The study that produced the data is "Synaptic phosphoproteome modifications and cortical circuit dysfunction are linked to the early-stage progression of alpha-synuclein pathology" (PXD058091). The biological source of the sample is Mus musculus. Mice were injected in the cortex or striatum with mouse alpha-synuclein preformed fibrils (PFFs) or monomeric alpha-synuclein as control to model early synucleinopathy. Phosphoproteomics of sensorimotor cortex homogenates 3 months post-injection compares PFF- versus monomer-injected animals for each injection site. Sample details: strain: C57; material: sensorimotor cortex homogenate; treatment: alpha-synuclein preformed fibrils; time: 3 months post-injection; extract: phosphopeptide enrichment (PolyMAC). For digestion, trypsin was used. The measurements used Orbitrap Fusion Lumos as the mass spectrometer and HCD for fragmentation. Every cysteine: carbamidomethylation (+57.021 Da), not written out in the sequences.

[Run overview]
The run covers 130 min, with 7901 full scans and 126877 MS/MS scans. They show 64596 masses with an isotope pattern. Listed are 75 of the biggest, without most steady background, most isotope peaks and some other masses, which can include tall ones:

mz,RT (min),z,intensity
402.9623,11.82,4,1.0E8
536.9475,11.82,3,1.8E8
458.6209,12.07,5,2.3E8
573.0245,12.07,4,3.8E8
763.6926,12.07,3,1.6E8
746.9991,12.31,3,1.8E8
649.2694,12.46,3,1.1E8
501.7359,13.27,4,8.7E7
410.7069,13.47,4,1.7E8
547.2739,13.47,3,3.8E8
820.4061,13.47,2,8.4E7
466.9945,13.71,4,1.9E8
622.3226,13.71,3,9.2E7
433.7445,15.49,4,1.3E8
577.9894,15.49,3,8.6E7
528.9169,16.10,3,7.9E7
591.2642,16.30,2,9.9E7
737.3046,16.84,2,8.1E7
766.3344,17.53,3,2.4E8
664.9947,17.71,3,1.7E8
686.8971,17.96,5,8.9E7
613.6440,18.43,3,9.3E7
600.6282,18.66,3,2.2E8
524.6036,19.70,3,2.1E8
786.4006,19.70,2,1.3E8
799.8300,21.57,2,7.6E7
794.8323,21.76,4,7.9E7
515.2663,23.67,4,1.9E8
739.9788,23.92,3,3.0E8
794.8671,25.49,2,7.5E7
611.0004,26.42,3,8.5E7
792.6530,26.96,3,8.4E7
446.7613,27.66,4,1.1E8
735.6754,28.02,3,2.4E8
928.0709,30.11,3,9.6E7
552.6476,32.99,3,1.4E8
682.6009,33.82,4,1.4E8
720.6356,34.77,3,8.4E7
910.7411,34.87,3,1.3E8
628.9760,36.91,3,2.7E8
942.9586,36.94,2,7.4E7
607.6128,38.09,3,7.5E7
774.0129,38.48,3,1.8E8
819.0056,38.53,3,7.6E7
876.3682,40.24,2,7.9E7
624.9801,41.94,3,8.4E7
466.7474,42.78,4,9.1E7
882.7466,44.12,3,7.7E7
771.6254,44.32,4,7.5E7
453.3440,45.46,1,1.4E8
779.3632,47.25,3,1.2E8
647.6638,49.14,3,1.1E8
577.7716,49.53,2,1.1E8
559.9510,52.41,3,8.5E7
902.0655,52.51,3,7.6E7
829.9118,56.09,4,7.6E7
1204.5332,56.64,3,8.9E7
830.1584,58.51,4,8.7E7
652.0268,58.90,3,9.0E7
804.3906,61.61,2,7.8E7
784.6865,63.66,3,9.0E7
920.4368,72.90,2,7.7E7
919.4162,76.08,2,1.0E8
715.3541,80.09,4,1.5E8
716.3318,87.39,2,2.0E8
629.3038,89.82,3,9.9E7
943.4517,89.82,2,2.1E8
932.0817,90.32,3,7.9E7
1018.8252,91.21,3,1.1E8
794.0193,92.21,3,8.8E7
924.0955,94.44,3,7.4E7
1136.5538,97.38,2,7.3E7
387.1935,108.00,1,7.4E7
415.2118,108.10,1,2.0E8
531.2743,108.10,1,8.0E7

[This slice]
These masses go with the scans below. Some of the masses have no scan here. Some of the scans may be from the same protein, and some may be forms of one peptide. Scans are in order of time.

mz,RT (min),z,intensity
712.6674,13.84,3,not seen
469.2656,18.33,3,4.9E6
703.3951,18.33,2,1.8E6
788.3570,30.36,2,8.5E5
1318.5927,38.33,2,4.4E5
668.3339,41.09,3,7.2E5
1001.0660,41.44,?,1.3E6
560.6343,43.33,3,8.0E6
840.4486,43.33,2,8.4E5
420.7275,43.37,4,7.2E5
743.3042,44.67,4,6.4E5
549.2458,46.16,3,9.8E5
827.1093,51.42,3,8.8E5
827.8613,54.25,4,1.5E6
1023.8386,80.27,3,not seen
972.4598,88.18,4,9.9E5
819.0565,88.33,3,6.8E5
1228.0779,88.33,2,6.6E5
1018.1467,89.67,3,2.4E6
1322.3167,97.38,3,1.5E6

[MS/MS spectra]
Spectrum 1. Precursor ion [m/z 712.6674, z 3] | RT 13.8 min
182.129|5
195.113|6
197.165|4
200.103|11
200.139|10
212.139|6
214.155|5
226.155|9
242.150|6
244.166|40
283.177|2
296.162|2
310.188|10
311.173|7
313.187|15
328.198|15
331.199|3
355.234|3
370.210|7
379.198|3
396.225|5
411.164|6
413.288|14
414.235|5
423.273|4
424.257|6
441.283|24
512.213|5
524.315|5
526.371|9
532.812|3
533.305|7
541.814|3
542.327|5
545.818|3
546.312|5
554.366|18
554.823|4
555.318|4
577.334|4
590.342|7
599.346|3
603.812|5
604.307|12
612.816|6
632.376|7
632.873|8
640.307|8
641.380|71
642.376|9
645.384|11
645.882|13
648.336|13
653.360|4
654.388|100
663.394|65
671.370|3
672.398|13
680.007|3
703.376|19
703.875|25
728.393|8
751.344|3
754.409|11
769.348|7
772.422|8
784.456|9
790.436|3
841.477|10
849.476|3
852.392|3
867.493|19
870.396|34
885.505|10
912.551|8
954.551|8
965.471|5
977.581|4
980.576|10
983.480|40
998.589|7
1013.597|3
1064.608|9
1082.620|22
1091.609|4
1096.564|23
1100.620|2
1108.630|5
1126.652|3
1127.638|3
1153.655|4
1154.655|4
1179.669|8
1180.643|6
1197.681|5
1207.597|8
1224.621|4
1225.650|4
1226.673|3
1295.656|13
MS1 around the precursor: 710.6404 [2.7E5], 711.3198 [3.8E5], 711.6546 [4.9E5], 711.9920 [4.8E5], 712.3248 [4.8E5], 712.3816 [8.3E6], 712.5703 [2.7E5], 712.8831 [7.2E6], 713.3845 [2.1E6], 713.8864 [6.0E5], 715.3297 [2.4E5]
Assigned peaks: none
Suggested sequence: not identified

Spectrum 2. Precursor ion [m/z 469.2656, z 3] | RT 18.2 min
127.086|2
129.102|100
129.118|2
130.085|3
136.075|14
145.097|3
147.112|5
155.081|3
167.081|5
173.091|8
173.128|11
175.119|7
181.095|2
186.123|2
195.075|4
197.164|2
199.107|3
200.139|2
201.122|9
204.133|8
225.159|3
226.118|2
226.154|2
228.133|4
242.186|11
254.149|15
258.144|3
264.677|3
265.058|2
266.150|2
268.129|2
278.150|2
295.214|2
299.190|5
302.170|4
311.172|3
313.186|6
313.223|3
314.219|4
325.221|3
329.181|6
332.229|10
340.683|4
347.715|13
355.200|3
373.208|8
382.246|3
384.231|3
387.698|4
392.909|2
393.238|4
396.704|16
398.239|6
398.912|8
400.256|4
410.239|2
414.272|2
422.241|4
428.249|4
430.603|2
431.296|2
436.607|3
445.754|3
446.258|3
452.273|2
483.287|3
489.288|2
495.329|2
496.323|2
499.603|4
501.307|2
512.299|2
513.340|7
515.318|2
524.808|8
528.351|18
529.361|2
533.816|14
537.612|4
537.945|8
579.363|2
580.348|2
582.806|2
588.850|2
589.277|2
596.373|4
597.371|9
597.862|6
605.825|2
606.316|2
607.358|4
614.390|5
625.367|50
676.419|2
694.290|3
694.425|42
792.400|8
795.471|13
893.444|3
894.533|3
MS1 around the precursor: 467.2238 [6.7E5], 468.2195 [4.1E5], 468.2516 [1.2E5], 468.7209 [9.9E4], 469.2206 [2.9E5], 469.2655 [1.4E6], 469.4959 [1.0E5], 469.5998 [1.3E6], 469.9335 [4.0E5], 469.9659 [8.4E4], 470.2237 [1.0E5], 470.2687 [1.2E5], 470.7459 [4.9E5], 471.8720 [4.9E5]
Assigned peaks:
147.112	y1 +K
204.133	y2 +G
332.229	y3 +K
431.296	y4 +V
528.351	y5 +P
264.677	y5 2+
792.400	y7 +PS[+79.9663]
396.704	y7 2+
893.444	y8 +T
582.806	y11 2+ +ATV
242.186	b2 +LK
313.223	b3 +A
414.272	b4 +T
513.340	b5 +V
614.390	b6 +T
129.102	y1-H2O
130.085	y1-NH3
186.123	y2-H2O
314.219	y3-H2O
299.190	y6-H3PO4 2+
387.698	y7-H2O 2+
795.471	y8-H3PO4
398.239	y8-H3PO4 2+
894.533	y9-H3PO4
533.816	y11-H3PO4 2+
597.862	y12-H3PO4 2+
225.159	b2-NH3
295.214	b3-H2O
495.329	b5-H2O
596.373	b6-H2O
597.371	b6-NH3
694.425	b7-NH3
347.715	b7-NH3 2+
436.607	parent-H3PO4 3+
302.170	internal TVT
325.221	internal PVK
373.208	internal ATVT
382.246	internal PVKG
400.256	internal KATV
589.277	internal PS[+79.9663]PVK
Suggested sequence: LKATVTPS[+79.9663]PVKGK (prob. 0.99)
Source protein: Nuclear ubiquitous casein and cyclin-dependent kinase substrate 1 (Nucks1, Q80XU3)

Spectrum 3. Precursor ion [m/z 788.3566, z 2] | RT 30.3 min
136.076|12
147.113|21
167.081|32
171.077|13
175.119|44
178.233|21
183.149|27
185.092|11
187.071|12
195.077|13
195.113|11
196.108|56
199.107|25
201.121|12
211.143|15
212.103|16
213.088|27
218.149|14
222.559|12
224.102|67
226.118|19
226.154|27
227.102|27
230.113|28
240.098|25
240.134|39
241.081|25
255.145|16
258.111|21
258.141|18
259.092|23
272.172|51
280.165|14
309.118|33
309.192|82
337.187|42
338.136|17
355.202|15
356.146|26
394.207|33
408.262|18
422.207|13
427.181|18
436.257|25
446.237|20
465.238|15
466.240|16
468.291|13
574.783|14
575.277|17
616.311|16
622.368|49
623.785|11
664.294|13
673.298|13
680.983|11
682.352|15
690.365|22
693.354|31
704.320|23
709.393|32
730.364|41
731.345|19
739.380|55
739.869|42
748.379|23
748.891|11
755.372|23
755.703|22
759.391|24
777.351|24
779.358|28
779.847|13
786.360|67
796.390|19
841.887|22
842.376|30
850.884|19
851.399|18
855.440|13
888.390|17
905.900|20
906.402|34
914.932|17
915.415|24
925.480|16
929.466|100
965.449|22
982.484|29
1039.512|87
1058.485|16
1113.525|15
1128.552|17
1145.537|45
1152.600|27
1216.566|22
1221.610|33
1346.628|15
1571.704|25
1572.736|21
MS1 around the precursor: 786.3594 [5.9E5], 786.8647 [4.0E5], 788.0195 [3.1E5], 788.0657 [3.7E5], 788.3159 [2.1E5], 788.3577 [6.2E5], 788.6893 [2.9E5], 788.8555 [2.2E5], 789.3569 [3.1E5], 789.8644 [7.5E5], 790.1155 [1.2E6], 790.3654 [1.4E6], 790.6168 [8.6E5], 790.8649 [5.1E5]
Assigned peaks:
175.119	y1 +R
272.172	y2 +P
468.291	y4 +PV
622.368	y6 +PG
709.393	y7 +S
355.202	y7 2+
925.480	y9 +SE
982.484	y10 +G
1039.512	y11 +G
1152.600	y12 +L
255.145	y2-NH3
1221.610	y13-H3PO4
240.098	b2-NH3
739.380	parent-H3PO4 2+
779.358	parent-H2O 2+
779.847	parent-NH3 2+
Suggested sequence: QQS[+79.9663]LGGSESPGPVPR (prob. 0.90)
Source protein: FHF complex subunit HOOK-interacting protein 1B (Fhip1b, Q3U2I3)

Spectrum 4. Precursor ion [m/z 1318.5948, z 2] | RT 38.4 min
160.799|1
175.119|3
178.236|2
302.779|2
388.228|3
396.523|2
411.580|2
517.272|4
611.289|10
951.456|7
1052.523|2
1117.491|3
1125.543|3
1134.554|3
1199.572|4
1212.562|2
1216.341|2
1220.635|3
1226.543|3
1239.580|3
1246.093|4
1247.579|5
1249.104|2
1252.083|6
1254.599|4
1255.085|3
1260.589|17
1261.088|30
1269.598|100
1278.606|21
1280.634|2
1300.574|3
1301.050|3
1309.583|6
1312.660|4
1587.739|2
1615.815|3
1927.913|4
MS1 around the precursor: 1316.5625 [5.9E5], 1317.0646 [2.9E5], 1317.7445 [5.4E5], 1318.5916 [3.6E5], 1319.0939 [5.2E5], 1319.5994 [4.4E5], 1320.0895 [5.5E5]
Assigned peaks:
175.119	y1 +R
388.228	y3 +NV
517.272	y4 +E
951.456	y8
1052.523	y9 +T
1199.572	y10 +F
1312.660	y11 +I
1927.913	y17
1134.554	y20 2+ +PRS
1125.543	y20-H2O 2+
1212.562	y22-H3PO4 2+
611.289	b6-H3PO4
1226.543	b12-H3PO4
1587.739	b15-H3PO4
1269.598	parent-H3PO4 2+
1309.583	parent-H2O 2+
Suggested sequence: NSS[+79.9663]PRSPTNSSEIFTPAHEENVR (prob. 0.45); NSSPRS[+79.9663]PTNSSEIFTPAHEENVR (prob. 0.35); NS[+79.9663]SPRSPTNSSEIFTPAHEENVR (prob. 0.05)
The fragments leave the site open.
Source protein: Mapk-regulated corepressor-interacting protein 1 (Mcrip1, Q3UGS4)

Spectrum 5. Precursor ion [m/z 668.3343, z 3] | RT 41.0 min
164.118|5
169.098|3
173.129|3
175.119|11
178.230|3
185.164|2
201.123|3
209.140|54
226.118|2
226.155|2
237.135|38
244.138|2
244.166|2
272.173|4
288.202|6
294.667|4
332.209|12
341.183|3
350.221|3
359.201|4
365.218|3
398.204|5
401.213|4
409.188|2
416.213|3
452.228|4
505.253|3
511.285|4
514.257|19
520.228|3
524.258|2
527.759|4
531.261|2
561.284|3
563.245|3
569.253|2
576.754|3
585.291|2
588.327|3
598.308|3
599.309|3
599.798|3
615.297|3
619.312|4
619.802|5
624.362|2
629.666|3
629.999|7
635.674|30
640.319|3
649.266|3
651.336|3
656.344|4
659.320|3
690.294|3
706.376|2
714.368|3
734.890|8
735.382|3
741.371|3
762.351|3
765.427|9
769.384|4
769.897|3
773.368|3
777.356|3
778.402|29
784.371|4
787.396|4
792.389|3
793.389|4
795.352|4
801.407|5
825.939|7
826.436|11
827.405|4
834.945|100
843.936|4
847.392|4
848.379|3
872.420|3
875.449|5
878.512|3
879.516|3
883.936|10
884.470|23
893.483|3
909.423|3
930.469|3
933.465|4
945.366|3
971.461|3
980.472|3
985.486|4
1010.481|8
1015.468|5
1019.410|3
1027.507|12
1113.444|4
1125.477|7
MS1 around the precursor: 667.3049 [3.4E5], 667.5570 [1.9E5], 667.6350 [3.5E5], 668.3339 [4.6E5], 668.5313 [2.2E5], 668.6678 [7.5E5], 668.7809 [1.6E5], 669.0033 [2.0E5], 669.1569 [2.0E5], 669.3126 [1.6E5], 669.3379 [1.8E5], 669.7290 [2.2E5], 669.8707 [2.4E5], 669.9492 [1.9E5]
Assigned peaks:
175.119	y1 +R
1125.477	y8
563.245	y8 2+
883.936	y15 2+
933.465	y16 2+ +V
237.135	b2 +HV
350.221	b3 +L
765.427	b8
878.512	b9 +I
244.138	y2-H3PO4
801.407	y6-H3PO4
401.213	y6-H3PO4 2+
1027.507	y8-H3PO4
514.257	y8-H3PO4 2+
599.309	y10-H3PO4 2+
706.376	y12-H3PO4 2+
734.890	y13-H3PO4 2+
778.402	y14-H3PO4 2+
834.945	y15-H3PO4 2+
884.470	y16-H3PO4 2+
332.209	b3-H2O
209.140	a2
635.674	parent-H3PO4 3+
173.129	internal LS-CO
201.123	internal LS
784.371	internal PEHTYR
Suggested sequence: HVLSGTLGIPEHTYRS[+79.9663]R (prob. 0.80); HVLSGTLGIPEHT[+79.9663]YRSR (prob. 0.15)
The fragments leave the site open.
Source protein: Thy-1 membrane glycoprotein (Thy1, P01831)

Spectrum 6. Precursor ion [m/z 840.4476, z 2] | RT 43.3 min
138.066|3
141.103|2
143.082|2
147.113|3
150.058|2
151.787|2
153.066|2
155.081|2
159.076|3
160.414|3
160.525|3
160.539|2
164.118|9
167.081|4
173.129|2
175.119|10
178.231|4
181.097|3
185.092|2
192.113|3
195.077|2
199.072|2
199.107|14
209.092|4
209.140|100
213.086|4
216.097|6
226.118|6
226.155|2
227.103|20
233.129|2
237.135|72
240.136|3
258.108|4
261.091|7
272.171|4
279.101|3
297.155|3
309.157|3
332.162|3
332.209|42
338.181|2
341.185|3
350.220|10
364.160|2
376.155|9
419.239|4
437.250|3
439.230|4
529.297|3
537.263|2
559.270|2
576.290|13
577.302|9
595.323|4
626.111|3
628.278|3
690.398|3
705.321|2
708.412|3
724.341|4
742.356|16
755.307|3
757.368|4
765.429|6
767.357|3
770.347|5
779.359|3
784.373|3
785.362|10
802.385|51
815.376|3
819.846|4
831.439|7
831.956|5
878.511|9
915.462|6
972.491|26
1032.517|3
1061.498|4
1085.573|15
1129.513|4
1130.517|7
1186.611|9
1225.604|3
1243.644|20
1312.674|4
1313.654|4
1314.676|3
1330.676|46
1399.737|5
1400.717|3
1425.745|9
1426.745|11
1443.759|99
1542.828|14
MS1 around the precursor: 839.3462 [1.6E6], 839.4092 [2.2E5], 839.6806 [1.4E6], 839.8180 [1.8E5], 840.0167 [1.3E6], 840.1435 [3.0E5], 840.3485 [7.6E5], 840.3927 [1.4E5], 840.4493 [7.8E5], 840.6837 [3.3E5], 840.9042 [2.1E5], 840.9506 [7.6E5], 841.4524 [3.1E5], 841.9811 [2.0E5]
Assigned peaks:
175.119	y1 +R
338.181	y2 +Y
439.230	y3 +T
576.290	y4 +H
802.385	y6 +PE
915.462	y7 +I
972.491	y8 +G
1085.573	y9 +L
1186.611	y10 +T
1243.644	y11 +G
1330.676	y12 +S
1443.759	y13 +L
1542.828	y14 +V
237.135	b2 +HV
350.220	b3 +L
437.250	b4 +S
595.323	b6 +GT
765.429	b8 +LG
878.511	b9 +I
784.373	y6-H2O
785.362	y6-NH3
1312.674	y12-H2O
1313.654	y12-NH3
1425.745	y13-H2O
1426.745	y13-NH3
332.209	b3-H2O
419.239	b4-H2O
690.398	b7-H2O
209.140	a2
831.439	parent-H2O 2+
159.076	internal GT
199.107	internal PE-CO
209.092	internal PE-H2O
227.103	internal PE
364.160	internal PEH
Suggested sequence: HVLSGTLGIPEHTYR (prob. 0.99)
Source protein: Thy-1 membrane glycoprotein (Thy1, P01831)

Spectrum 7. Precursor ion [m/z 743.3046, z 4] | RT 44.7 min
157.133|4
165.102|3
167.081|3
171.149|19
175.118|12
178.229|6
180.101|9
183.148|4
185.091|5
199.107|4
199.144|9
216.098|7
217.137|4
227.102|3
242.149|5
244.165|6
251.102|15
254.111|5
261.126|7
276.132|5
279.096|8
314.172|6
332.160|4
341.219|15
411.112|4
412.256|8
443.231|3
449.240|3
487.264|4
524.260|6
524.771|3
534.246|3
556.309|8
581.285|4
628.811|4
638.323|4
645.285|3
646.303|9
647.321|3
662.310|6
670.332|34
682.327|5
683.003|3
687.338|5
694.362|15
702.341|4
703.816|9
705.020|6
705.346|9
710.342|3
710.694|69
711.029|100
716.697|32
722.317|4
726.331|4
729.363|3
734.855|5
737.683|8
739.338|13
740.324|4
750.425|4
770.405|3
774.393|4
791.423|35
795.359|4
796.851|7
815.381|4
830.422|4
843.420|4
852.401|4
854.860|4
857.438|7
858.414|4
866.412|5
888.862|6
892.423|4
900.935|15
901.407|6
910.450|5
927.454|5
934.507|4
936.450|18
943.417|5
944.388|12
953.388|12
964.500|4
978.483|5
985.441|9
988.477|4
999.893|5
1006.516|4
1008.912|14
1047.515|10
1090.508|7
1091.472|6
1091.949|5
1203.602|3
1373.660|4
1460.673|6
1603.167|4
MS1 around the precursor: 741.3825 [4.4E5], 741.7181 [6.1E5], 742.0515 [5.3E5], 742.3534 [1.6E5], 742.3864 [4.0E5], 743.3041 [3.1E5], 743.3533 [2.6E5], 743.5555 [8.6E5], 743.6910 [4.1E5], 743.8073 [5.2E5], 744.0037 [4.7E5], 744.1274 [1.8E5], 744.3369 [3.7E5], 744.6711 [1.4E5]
Assigned peaks:
412.256	y4
556.309	y6 +SG
1047.515	y10
524.260	y10 2+
646.303	y12 2+ +ED
703.816	y13 2+ +D
739.338	y14 2+ +A
796.851	y15 2+ +D
199.144	b2 +VV
314.172	b3 +D
888.862	y17-H3PO4 2+
953.388	y18-H3PO4 2+
171.149	a2
Suggested sequence: VVDYSQFQES[+79.9663]DDADEDYGRDSGPPAK (prob. 0.80); VVDY[+79.9663]SQFQESDDADEDYGRDSGPPAK (prob. 0.05)
The fragments leave the site open.
Source protein: Nuclear ubiquitous casein and cyclin-dependent kinase substrate 1 (Nucks1, Q80XU3)

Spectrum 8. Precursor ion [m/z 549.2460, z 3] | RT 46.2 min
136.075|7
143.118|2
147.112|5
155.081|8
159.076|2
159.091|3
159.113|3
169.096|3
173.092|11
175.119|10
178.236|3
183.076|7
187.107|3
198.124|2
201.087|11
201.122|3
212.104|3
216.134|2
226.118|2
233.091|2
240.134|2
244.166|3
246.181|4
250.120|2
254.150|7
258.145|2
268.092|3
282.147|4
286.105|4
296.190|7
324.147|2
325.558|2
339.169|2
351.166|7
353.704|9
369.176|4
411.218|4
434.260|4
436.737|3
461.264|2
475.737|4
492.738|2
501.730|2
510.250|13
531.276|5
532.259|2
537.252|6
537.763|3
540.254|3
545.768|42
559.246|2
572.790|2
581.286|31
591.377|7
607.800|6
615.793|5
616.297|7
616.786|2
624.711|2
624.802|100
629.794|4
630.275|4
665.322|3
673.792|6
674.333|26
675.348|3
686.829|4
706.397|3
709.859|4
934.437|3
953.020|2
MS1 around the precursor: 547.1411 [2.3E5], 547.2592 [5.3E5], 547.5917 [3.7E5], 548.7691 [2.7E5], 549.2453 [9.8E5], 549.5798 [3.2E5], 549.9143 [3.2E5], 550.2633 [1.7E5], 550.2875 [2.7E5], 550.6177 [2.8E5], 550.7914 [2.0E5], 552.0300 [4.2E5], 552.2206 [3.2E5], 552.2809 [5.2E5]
Assigned peaks:
175.119	y1 +R
591.377	y4 +IFR
296.190	y4 2+
706.397	y5 +D
353.704	y5 2+
411.218	y6 2+ +D
475.737	y7 2+ +E
559.246	y8 2+ +S[+79.9663]
630.275	y10 2+ +AA
673.792	y11 2+ +S
201.087	b2 +EA
461.264	y3-NH3
510.250	y8-H3PO4 2+
545.768	y9-H3PO4 2+
581.286	y10-H3PO4 2+
624.802	y11-H3PO4 2+
674.333	y12-H3PO4 2+
709.859	y13-H3PO4 2+
183.076	b2-H2O
282.147	b3-H2O
369.176	b4-H2O
173.092	a2
159.076	internal SA
159.113	internal VS-CO
169.096	internal VS-H2O
187.107	internal VS
240.134	internal AVS-H2O
258.145	internal AVS
Suggested sequence: EAVSAAS[+79.9663]EDDIFRR (prob. 0.99)
Source protein: Voltage-dependent L-type calcium channel subunit alpha-1C (Cacna1c, Q01815)

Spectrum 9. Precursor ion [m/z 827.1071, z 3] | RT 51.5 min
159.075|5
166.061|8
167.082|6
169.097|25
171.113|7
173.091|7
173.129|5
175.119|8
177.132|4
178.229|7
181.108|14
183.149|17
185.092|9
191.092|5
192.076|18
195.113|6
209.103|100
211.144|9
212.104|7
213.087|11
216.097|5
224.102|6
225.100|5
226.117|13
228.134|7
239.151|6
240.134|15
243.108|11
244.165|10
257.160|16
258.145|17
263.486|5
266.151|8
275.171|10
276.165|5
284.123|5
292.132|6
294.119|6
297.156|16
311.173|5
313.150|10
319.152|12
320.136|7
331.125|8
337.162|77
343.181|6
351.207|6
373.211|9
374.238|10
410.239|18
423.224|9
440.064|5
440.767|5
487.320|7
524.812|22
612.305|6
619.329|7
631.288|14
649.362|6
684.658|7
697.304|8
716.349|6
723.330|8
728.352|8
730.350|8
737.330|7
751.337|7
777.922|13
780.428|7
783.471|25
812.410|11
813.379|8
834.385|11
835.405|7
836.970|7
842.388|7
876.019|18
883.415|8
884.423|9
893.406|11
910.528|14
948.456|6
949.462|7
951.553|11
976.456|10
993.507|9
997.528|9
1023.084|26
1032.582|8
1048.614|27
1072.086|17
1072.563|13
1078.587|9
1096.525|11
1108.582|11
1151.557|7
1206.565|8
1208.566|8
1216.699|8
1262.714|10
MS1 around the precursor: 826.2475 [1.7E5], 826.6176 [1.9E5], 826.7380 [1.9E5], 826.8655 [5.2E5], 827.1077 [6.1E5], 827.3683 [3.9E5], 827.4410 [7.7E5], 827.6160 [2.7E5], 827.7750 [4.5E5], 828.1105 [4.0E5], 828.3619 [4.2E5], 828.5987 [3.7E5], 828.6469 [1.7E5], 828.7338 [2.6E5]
Assigned peaks:
275.171	y2 +QK
374.238	y3 +V
487.320	y4 +L
244.165	y4 2+
783.471	y7 +PAQ
951.553	y9 +PA
1048.614	y10 +P
524.812	y10 2+
1216.699	y12 +PA
876.019	y17 2+
1072.086	y20 2+ +PQS[+79.9663]
209.103	b2 +AH
337.162	b3 +Q
716.349	b13 2+
257.160	y2-H2O
258.145	y2-NH3
910.528	y18-H3PO4 2+
1023.084	y20-H3PO4 2+
191.092	b2-H2O
319.152	b3-H2O
320.136	b3-NH3
631.288	b6-H3PO4
728.352	b7-H3PO4
181.108	a2
169.097	internal PA
183.149	internal PI-CO
195.113	internal PP
211.144	internal PI
226.117	internal QP
228.134	internal VQ
240.134	internal APA
266.151	internal PAP
297.156	internal PAQ
410.239	internal PAQL
Suggested sequence: AHQPQS[+79.9663]PARPIPAPPAPAQLVQK (prob. 0.99)
Source protein: Necdin (Ndn, P25233)

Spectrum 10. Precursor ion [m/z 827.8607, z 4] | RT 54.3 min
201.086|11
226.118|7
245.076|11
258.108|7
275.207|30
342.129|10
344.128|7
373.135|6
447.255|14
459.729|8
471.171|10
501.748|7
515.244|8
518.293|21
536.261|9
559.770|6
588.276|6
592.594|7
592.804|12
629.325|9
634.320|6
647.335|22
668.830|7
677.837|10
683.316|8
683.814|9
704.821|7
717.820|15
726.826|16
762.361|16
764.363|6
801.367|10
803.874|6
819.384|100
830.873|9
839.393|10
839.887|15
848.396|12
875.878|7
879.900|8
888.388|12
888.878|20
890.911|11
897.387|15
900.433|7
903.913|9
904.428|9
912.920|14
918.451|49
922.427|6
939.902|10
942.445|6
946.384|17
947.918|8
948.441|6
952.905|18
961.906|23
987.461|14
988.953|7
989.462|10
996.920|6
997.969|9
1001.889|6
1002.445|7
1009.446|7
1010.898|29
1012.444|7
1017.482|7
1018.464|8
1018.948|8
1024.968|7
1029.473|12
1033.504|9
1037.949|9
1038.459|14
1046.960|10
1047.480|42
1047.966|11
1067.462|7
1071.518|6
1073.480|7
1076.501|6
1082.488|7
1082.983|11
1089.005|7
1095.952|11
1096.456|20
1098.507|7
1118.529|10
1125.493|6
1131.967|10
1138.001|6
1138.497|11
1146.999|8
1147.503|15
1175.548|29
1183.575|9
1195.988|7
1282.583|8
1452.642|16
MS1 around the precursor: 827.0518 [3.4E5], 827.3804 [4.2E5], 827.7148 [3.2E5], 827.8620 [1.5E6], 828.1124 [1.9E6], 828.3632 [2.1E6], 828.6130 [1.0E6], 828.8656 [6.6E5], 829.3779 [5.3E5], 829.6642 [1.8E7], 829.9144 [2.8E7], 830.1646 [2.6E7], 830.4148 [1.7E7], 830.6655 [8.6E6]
Assigned peaks: none
Suggested sequence: unknown

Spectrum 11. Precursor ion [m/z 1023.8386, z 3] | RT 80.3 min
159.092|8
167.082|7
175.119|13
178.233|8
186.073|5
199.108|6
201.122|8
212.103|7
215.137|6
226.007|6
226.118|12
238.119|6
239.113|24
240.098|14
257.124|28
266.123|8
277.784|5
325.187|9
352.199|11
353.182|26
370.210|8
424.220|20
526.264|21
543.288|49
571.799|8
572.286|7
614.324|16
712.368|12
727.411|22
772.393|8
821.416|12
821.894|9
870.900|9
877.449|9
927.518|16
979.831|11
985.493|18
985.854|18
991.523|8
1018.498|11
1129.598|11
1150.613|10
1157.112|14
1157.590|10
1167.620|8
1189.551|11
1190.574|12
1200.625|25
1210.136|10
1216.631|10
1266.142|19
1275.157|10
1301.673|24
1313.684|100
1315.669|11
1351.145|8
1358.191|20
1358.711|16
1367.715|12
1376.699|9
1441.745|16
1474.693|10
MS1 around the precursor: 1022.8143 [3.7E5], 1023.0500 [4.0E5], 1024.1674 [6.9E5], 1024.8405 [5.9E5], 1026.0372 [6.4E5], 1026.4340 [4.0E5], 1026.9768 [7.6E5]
Assigned peaks:
175.119	y1 +R
543.288	y5
614.324	y6 +A
727.411	y7 +L
927.518	y9 +SL
1129.598	y11 +AM
1216.631	y12 +S
1313.684	y13 +P
1441.745	y14 +Q
257.124	b2 +QQ
370.210	b3 +I
572.286	b5 +AM
526.264	y5-NH3
712.368	y14-H2O 2+
1157.112	y22-H3PO4 2+
1200.625	y23-H3PO4 2+
1266.142	y24-H3PO4 2+
1301.673	y25-H3PO4 2+
1358.191	y26-H3PO4 2+
239.113	b2-H2O
240.098	b2-NH3
352.199	b3-H2O
353.182	b3-NH3
424.220	b4-NH3
1167.620	b11-H3PO4
1474.693	b13-NH3
201.122	internal SL
226.118	internal QP
266.123	internal HQ
Suggested sequence: QQIAMSAIVRS[+79.9663]PEHQPSAMSLLAPPSSR (prob. 0.95)
Source protein: Citron Rho-interacting kinase (Cit, P49025)

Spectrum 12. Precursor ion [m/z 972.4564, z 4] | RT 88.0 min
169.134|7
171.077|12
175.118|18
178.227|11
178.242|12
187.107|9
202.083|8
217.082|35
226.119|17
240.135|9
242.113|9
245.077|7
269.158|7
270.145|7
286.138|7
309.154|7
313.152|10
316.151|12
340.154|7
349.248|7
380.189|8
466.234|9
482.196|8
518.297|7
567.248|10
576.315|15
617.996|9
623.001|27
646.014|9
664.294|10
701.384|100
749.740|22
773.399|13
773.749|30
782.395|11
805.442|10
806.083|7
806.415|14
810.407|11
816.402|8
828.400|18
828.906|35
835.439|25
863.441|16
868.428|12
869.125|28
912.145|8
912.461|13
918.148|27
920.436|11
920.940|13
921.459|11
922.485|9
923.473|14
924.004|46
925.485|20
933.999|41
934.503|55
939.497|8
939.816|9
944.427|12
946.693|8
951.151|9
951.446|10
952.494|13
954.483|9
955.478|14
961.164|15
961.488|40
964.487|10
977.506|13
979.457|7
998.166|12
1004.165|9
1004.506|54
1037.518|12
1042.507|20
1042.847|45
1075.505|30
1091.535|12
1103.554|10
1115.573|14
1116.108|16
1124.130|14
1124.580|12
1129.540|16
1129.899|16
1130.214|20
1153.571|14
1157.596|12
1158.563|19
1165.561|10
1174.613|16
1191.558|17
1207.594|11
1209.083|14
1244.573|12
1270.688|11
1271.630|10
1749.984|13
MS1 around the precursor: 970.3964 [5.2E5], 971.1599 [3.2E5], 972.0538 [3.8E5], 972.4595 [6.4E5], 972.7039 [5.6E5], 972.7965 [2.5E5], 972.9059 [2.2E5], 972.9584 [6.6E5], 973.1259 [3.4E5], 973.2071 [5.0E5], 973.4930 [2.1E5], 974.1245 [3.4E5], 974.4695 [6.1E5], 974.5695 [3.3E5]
Assigned peaks:
175.118	y1 +R
863.441	y8
964.487	y9 +T
1174.613	y11 +PL
701.384	y13 2+ +AR
933.999	y17 2+
623.001	y17 3+
977.506	y18 2+ +S
1124.580	y20 2+ +T[+79.9663]L
782.395	y21 3+ +P
806.083	y22 3+ +A
217.082	b2 +TD
316.151	b3 +V
664.294	b6 +SNF
1157.596	y11-NH3
925.485	y17-NH3 2+
1115.573	y20-H2O 2+
806.415	y22 3+ isotope
934.503	y17 2+ isotope
Suggested sequence: TDVSNFDEEFTGEAPT[+79.9663]LSPPRDARPLTAAEQAAFR (prob. 0.35); TDVSNFDEEFT[+79.9663]GEAPTLSPPRDARPLTAAEQAAFR (prob. 0.25); TDVSNFDEEFTGEAPTLS[+79.9663]PPRDARPLTAAEQAAFR (prob. 0.20); TDVS[+79.9663]NFDEEFTGEAPTLSPPRDARPLTAAEQAAFR (prob. 0.15)
The fragments leave the site open.
Source protein: Serine/threonine-protein kinase N1 (Pkn1, P70268)

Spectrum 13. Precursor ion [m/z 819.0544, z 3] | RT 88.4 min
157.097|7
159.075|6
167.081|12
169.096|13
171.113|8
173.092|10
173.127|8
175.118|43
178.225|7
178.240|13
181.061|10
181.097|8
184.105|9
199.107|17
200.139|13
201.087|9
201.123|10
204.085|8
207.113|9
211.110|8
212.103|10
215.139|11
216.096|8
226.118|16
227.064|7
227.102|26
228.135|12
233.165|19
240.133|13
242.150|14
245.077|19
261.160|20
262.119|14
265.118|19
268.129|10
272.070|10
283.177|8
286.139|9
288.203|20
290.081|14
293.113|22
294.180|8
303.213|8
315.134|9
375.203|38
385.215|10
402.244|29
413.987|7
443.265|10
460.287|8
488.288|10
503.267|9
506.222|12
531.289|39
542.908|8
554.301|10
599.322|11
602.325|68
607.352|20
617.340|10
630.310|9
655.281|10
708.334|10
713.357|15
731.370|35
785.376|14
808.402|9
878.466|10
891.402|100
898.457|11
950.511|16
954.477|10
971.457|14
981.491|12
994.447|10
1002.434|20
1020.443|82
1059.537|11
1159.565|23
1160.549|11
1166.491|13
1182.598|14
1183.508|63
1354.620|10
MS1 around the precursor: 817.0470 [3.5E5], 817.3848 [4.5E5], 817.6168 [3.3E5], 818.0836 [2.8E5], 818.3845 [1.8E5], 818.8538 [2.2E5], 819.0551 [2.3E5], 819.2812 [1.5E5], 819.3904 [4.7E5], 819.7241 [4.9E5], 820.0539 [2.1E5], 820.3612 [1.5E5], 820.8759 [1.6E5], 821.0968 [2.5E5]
Assigned peaks:
175.118	y1 +R
288.203	y2 +I
402.244	y3 +N
531.289	y4 +E
602.325	y5 +A
731.370	y6 +E
891.402	y7 +C
1020.443	y8 +E
1183.508	y9 +Y
261.160	b2 +IF
375.203	b3 +N
488.288	b4 +I
1159.565	b10
385.215	y3-NH3
713.357	y6-H2O
1002.434	y8-H2O
1166.491	y9-NH3
599.322	b5-NH3
233.165	a2
171.113	internal GL
173.092	internal EA-CO
200.139	internal NI-CO
201.087	internal EA
227.064	internal ED-H2O
228.135	internal NI
242.150	internal IQ
245.077	internal ED
262.119	internal FN
265.118	internal YE-CO
272.070	internal EC-H2O
290.081	internal EC
293.113	internal YE
Suggested sequence: IFNIQLEDEGLYECEAENIR (prob. 0.99)
Source protein: Contactin-1 (Cntn1, P12960)

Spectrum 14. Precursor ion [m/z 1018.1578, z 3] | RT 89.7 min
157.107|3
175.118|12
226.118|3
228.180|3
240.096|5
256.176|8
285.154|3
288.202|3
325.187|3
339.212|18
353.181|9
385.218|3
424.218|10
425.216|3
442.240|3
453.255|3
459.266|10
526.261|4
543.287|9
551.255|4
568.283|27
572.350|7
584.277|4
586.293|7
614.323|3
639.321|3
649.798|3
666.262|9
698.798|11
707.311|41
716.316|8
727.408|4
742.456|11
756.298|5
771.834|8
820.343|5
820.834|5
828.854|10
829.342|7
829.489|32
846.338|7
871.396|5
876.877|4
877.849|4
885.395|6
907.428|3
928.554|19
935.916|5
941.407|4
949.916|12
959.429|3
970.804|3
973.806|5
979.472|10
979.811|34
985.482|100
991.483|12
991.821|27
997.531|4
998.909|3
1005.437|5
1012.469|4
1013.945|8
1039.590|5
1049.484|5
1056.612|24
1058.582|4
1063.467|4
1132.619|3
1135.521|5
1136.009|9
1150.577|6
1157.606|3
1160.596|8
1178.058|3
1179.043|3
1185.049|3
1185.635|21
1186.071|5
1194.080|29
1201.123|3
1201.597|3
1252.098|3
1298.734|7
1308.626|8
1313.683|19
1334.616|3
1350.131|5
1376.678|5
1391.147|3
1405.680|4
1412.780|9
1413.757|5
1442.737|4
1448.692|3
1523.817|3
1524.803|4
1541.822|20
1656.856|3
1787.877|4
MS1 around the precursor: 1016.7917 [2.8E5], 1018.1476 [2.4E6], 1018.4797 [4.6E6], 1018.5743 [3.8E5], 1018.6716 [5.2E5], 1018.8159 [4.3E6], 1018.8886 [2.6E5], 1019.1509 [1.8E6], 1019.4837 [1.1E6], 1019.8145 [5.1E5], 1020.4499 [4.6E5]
Assigned peaks:
175.118	y1 +R
543.287	y5
614.323	y6 +A
727.408	y7 +L
1313.683	y13
240.096	b2 +[-17.0265]-QQ
353.181	b3 +I
424.218	b4 +A
1005.437	b9
1063.467	b19 2+
157.107	y1-H2O
526.261	y5-NH3
1787.877	y17-NH3
1157.606	y22-NH3 2+
1376.678	b13-H3PO4
325.187	a3
Suggested sequence: [-17.0265]-QQIAMS[+79.9663]AIVRSPEHQPSAMSLLAPPSSR (prob. 0.45); [-17.0265]-QQIAMSAIVRS[+79.9663]PEHQPSAMSLLAPPSSR (prob. 0.40)
The fragments leave the site open.
Source protein: Citron Rho-interacting kinase (Cit, P49025)

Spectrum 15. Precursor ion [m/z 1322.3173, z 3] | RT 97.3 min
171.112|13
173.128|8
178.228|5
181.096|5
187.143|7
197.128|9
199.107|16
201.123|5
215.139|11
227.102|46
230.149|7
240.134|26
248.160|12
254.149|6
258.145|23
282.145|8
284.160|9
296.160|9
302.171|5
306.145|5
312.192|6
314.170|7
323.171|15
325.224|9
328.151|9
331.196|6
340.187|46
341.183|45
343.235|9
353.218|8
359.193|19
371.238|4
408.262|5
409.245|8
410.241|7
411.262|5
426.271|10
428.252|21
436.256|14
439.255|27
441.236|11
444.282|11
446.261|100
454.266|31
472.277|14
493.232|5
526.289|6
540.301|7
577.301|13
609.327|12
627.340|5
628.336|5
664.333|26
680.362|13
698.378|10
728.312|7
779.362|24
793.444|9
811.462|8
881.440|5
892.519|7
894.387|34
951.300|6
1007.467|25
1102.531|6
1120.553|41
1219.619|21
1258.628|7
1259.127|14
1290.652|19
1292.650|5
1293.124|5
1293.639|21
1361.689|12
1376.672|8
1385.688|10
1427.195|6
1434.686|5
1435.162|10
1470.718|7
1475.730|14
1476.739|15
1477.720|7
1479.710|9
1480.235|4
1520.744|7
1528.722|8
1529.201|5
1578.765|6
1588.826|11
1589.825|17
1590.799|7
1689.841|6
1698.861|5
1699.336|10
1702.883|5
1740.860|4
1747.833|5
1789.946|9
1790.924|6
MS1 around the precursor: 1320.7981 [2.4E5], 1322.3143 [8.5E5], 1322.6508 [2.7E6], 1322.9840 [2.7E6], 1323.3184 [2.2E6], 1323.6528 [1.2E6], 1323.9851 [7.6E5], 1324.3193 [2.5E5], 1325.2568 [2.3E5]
Assigned peaks:
248.160	y2 +TK
446.261	y4 +PT
577.301	y5 +M
664.333	y6 +S
779.362	y7 +D
894.387	y8 +D
1007.467	y9 +I
1120.553	y10 +L
1219.619	y11 +V
1290.652	y12 +A
1361.689	y13 +A
1475.730	y14 +N
1588.826	y15 +L
1258.628	y23 2+
171.112	b2 +LG
258.145	b3 +S
472.277	b5 +LT
698.378	b7 +PE
811.462	b8 +I
1479.710	b28 2+
331.196	y3-H2O
428.252	y4-H2O
1102.531	y10-H2O
1293.124	y24-H3PO4 2+
240.134	b3-H2O
353.218	b4-H2O
454.266	b5-H2O
680.362	b7-H2O
793.444	b8-H2O
892.519	b9-H2O
1528.722	b15-H2O
1470.718	b28-H2O 2+
230.149	a3
444.282	a5
173.128	internal SL-CO
181.096	internal TP-H2O
187.143	internal LT-CO
197.128	internal LT-H2O
199.107	internal TP
201.123	internal SL
215.139	internal LT
227.102	internal PE
284.160	internal SLT-H2O
302.171	internal SLT
312.192	internal LTP
328.151	internal TPE
340.187	internal PEI
359.193	internal GSLT
439.255	internal PEIV
441.236	internal LTPE
526.289	internal PEIVS
728.312	internal PEEEDK
1259.127	y23 2+ isotope
1476.739	y14 isotope
1589.825	y15 isotope
Suggested sequence: LGSLTPEIVSTPSS[+79.9663]PEEEDKSILNAAVLIDDSMPTTK (prob. 0.55); LGSLTPEIVST[+79.9663]PSSPEEEDKSILNAAVLIDDSMPTTK (prob. 0.25); LGSLTPEIVS[+79.9663]TPSSPEEEDKSILNAAVLIDDSMPTTK (prob. 0.10); LGSLTPEIVSTPS[+79.9663]SPEEEDKSILNAAVLIDDSMPTTK (prob. 0.10)
The fragments leave the site open.
Source protein: UBX domain-containing protein 2B (Ubxn2b, Q0KL01)

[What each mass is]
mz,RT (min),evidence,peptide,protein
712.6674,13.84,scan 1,unknown,-
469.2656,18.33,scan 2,LKATVTPS[+79.9663]PVKGK,Nucks1
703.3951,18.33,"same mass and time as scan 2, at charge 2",LKATVTPS[+79.9663]PVKGK,Nucks1
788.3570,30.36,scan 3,QQS[+79.9663]LGGSESPGPVPR,Fhip1b
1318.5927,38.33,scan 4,NSS[+79.9663]PRSPTNSSEIFTPAHEENVR (site uncertain),Mcrip1
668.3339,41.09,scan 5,HVLSGTLGIPEHTYRS[+79.9663]R (site uncertain),Thy1
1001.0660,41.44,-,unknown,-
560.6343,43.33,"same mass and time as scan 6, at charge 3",HVLSGTLGIPEHTYR,Thy1
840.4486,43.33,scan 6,HVLSGTLGIPEHTYR,Thy1
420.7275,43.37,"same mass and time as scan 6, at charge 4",HVLSGTLGIPEHTYR,Thy1
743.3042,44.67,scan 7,VVDYSQFQES[+79.9663]DDADEDYGRDSGPPAK (site uncertain),Nucks1
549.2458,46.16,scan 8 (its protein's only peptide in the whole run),EAVSAAS[+79.9663]EDDIFRR,Cacna1c (rests on one peptide)
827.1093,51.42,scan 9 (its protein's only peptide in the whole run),AHQPQS[+79.9663]PARPIPAPPAPAQLVQK,Ndn (rests on one peptide)
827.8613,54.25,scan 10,unknown,-
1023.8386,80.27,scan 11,QQIAMSAIVRS[+79.9663]PEHQPSAMSLLAPPSSR,Cit
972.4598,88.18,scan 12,TDVSNFDEEFTGEAPT[+79.9663]LSPPRDARPLTAAEQAAFR (site uncertain),Pkn1
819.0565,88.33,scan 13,IFNIQLEDEGLYECEAENIR,Cntn1
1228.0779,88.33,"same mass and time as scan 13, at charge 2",IFNIQLEDEGLYECEAENIR,Cntn1
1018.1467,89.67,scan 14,[-17.0265]-QQIAMS[+79.9663]AIVRSPEHQPSAMSLLAPPSSR (site uncertain),Cit
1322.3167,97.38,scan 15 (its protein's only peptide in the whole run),LGSLTPEIVSTPSS[+79.9663]PEEEDKSILNAAVLIDDSMPTTK (site uncertain),Ubxn2b (rests on one peptide)

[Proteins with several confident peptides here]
- Scans 2 and 7: 2 peptides of Nuclear ubiquitous casein and cyclin-dependent kinase substrate 1 (Nucks1, Q80XU3). These scans cover residues 10-35 and 174-186 of its 234 residues.
- Scans 5 and 6: 2 peptides of Thy-1 membrane glycoprotein (Thy1, P01831). These scans cover residues 62-78 of its 162 residues.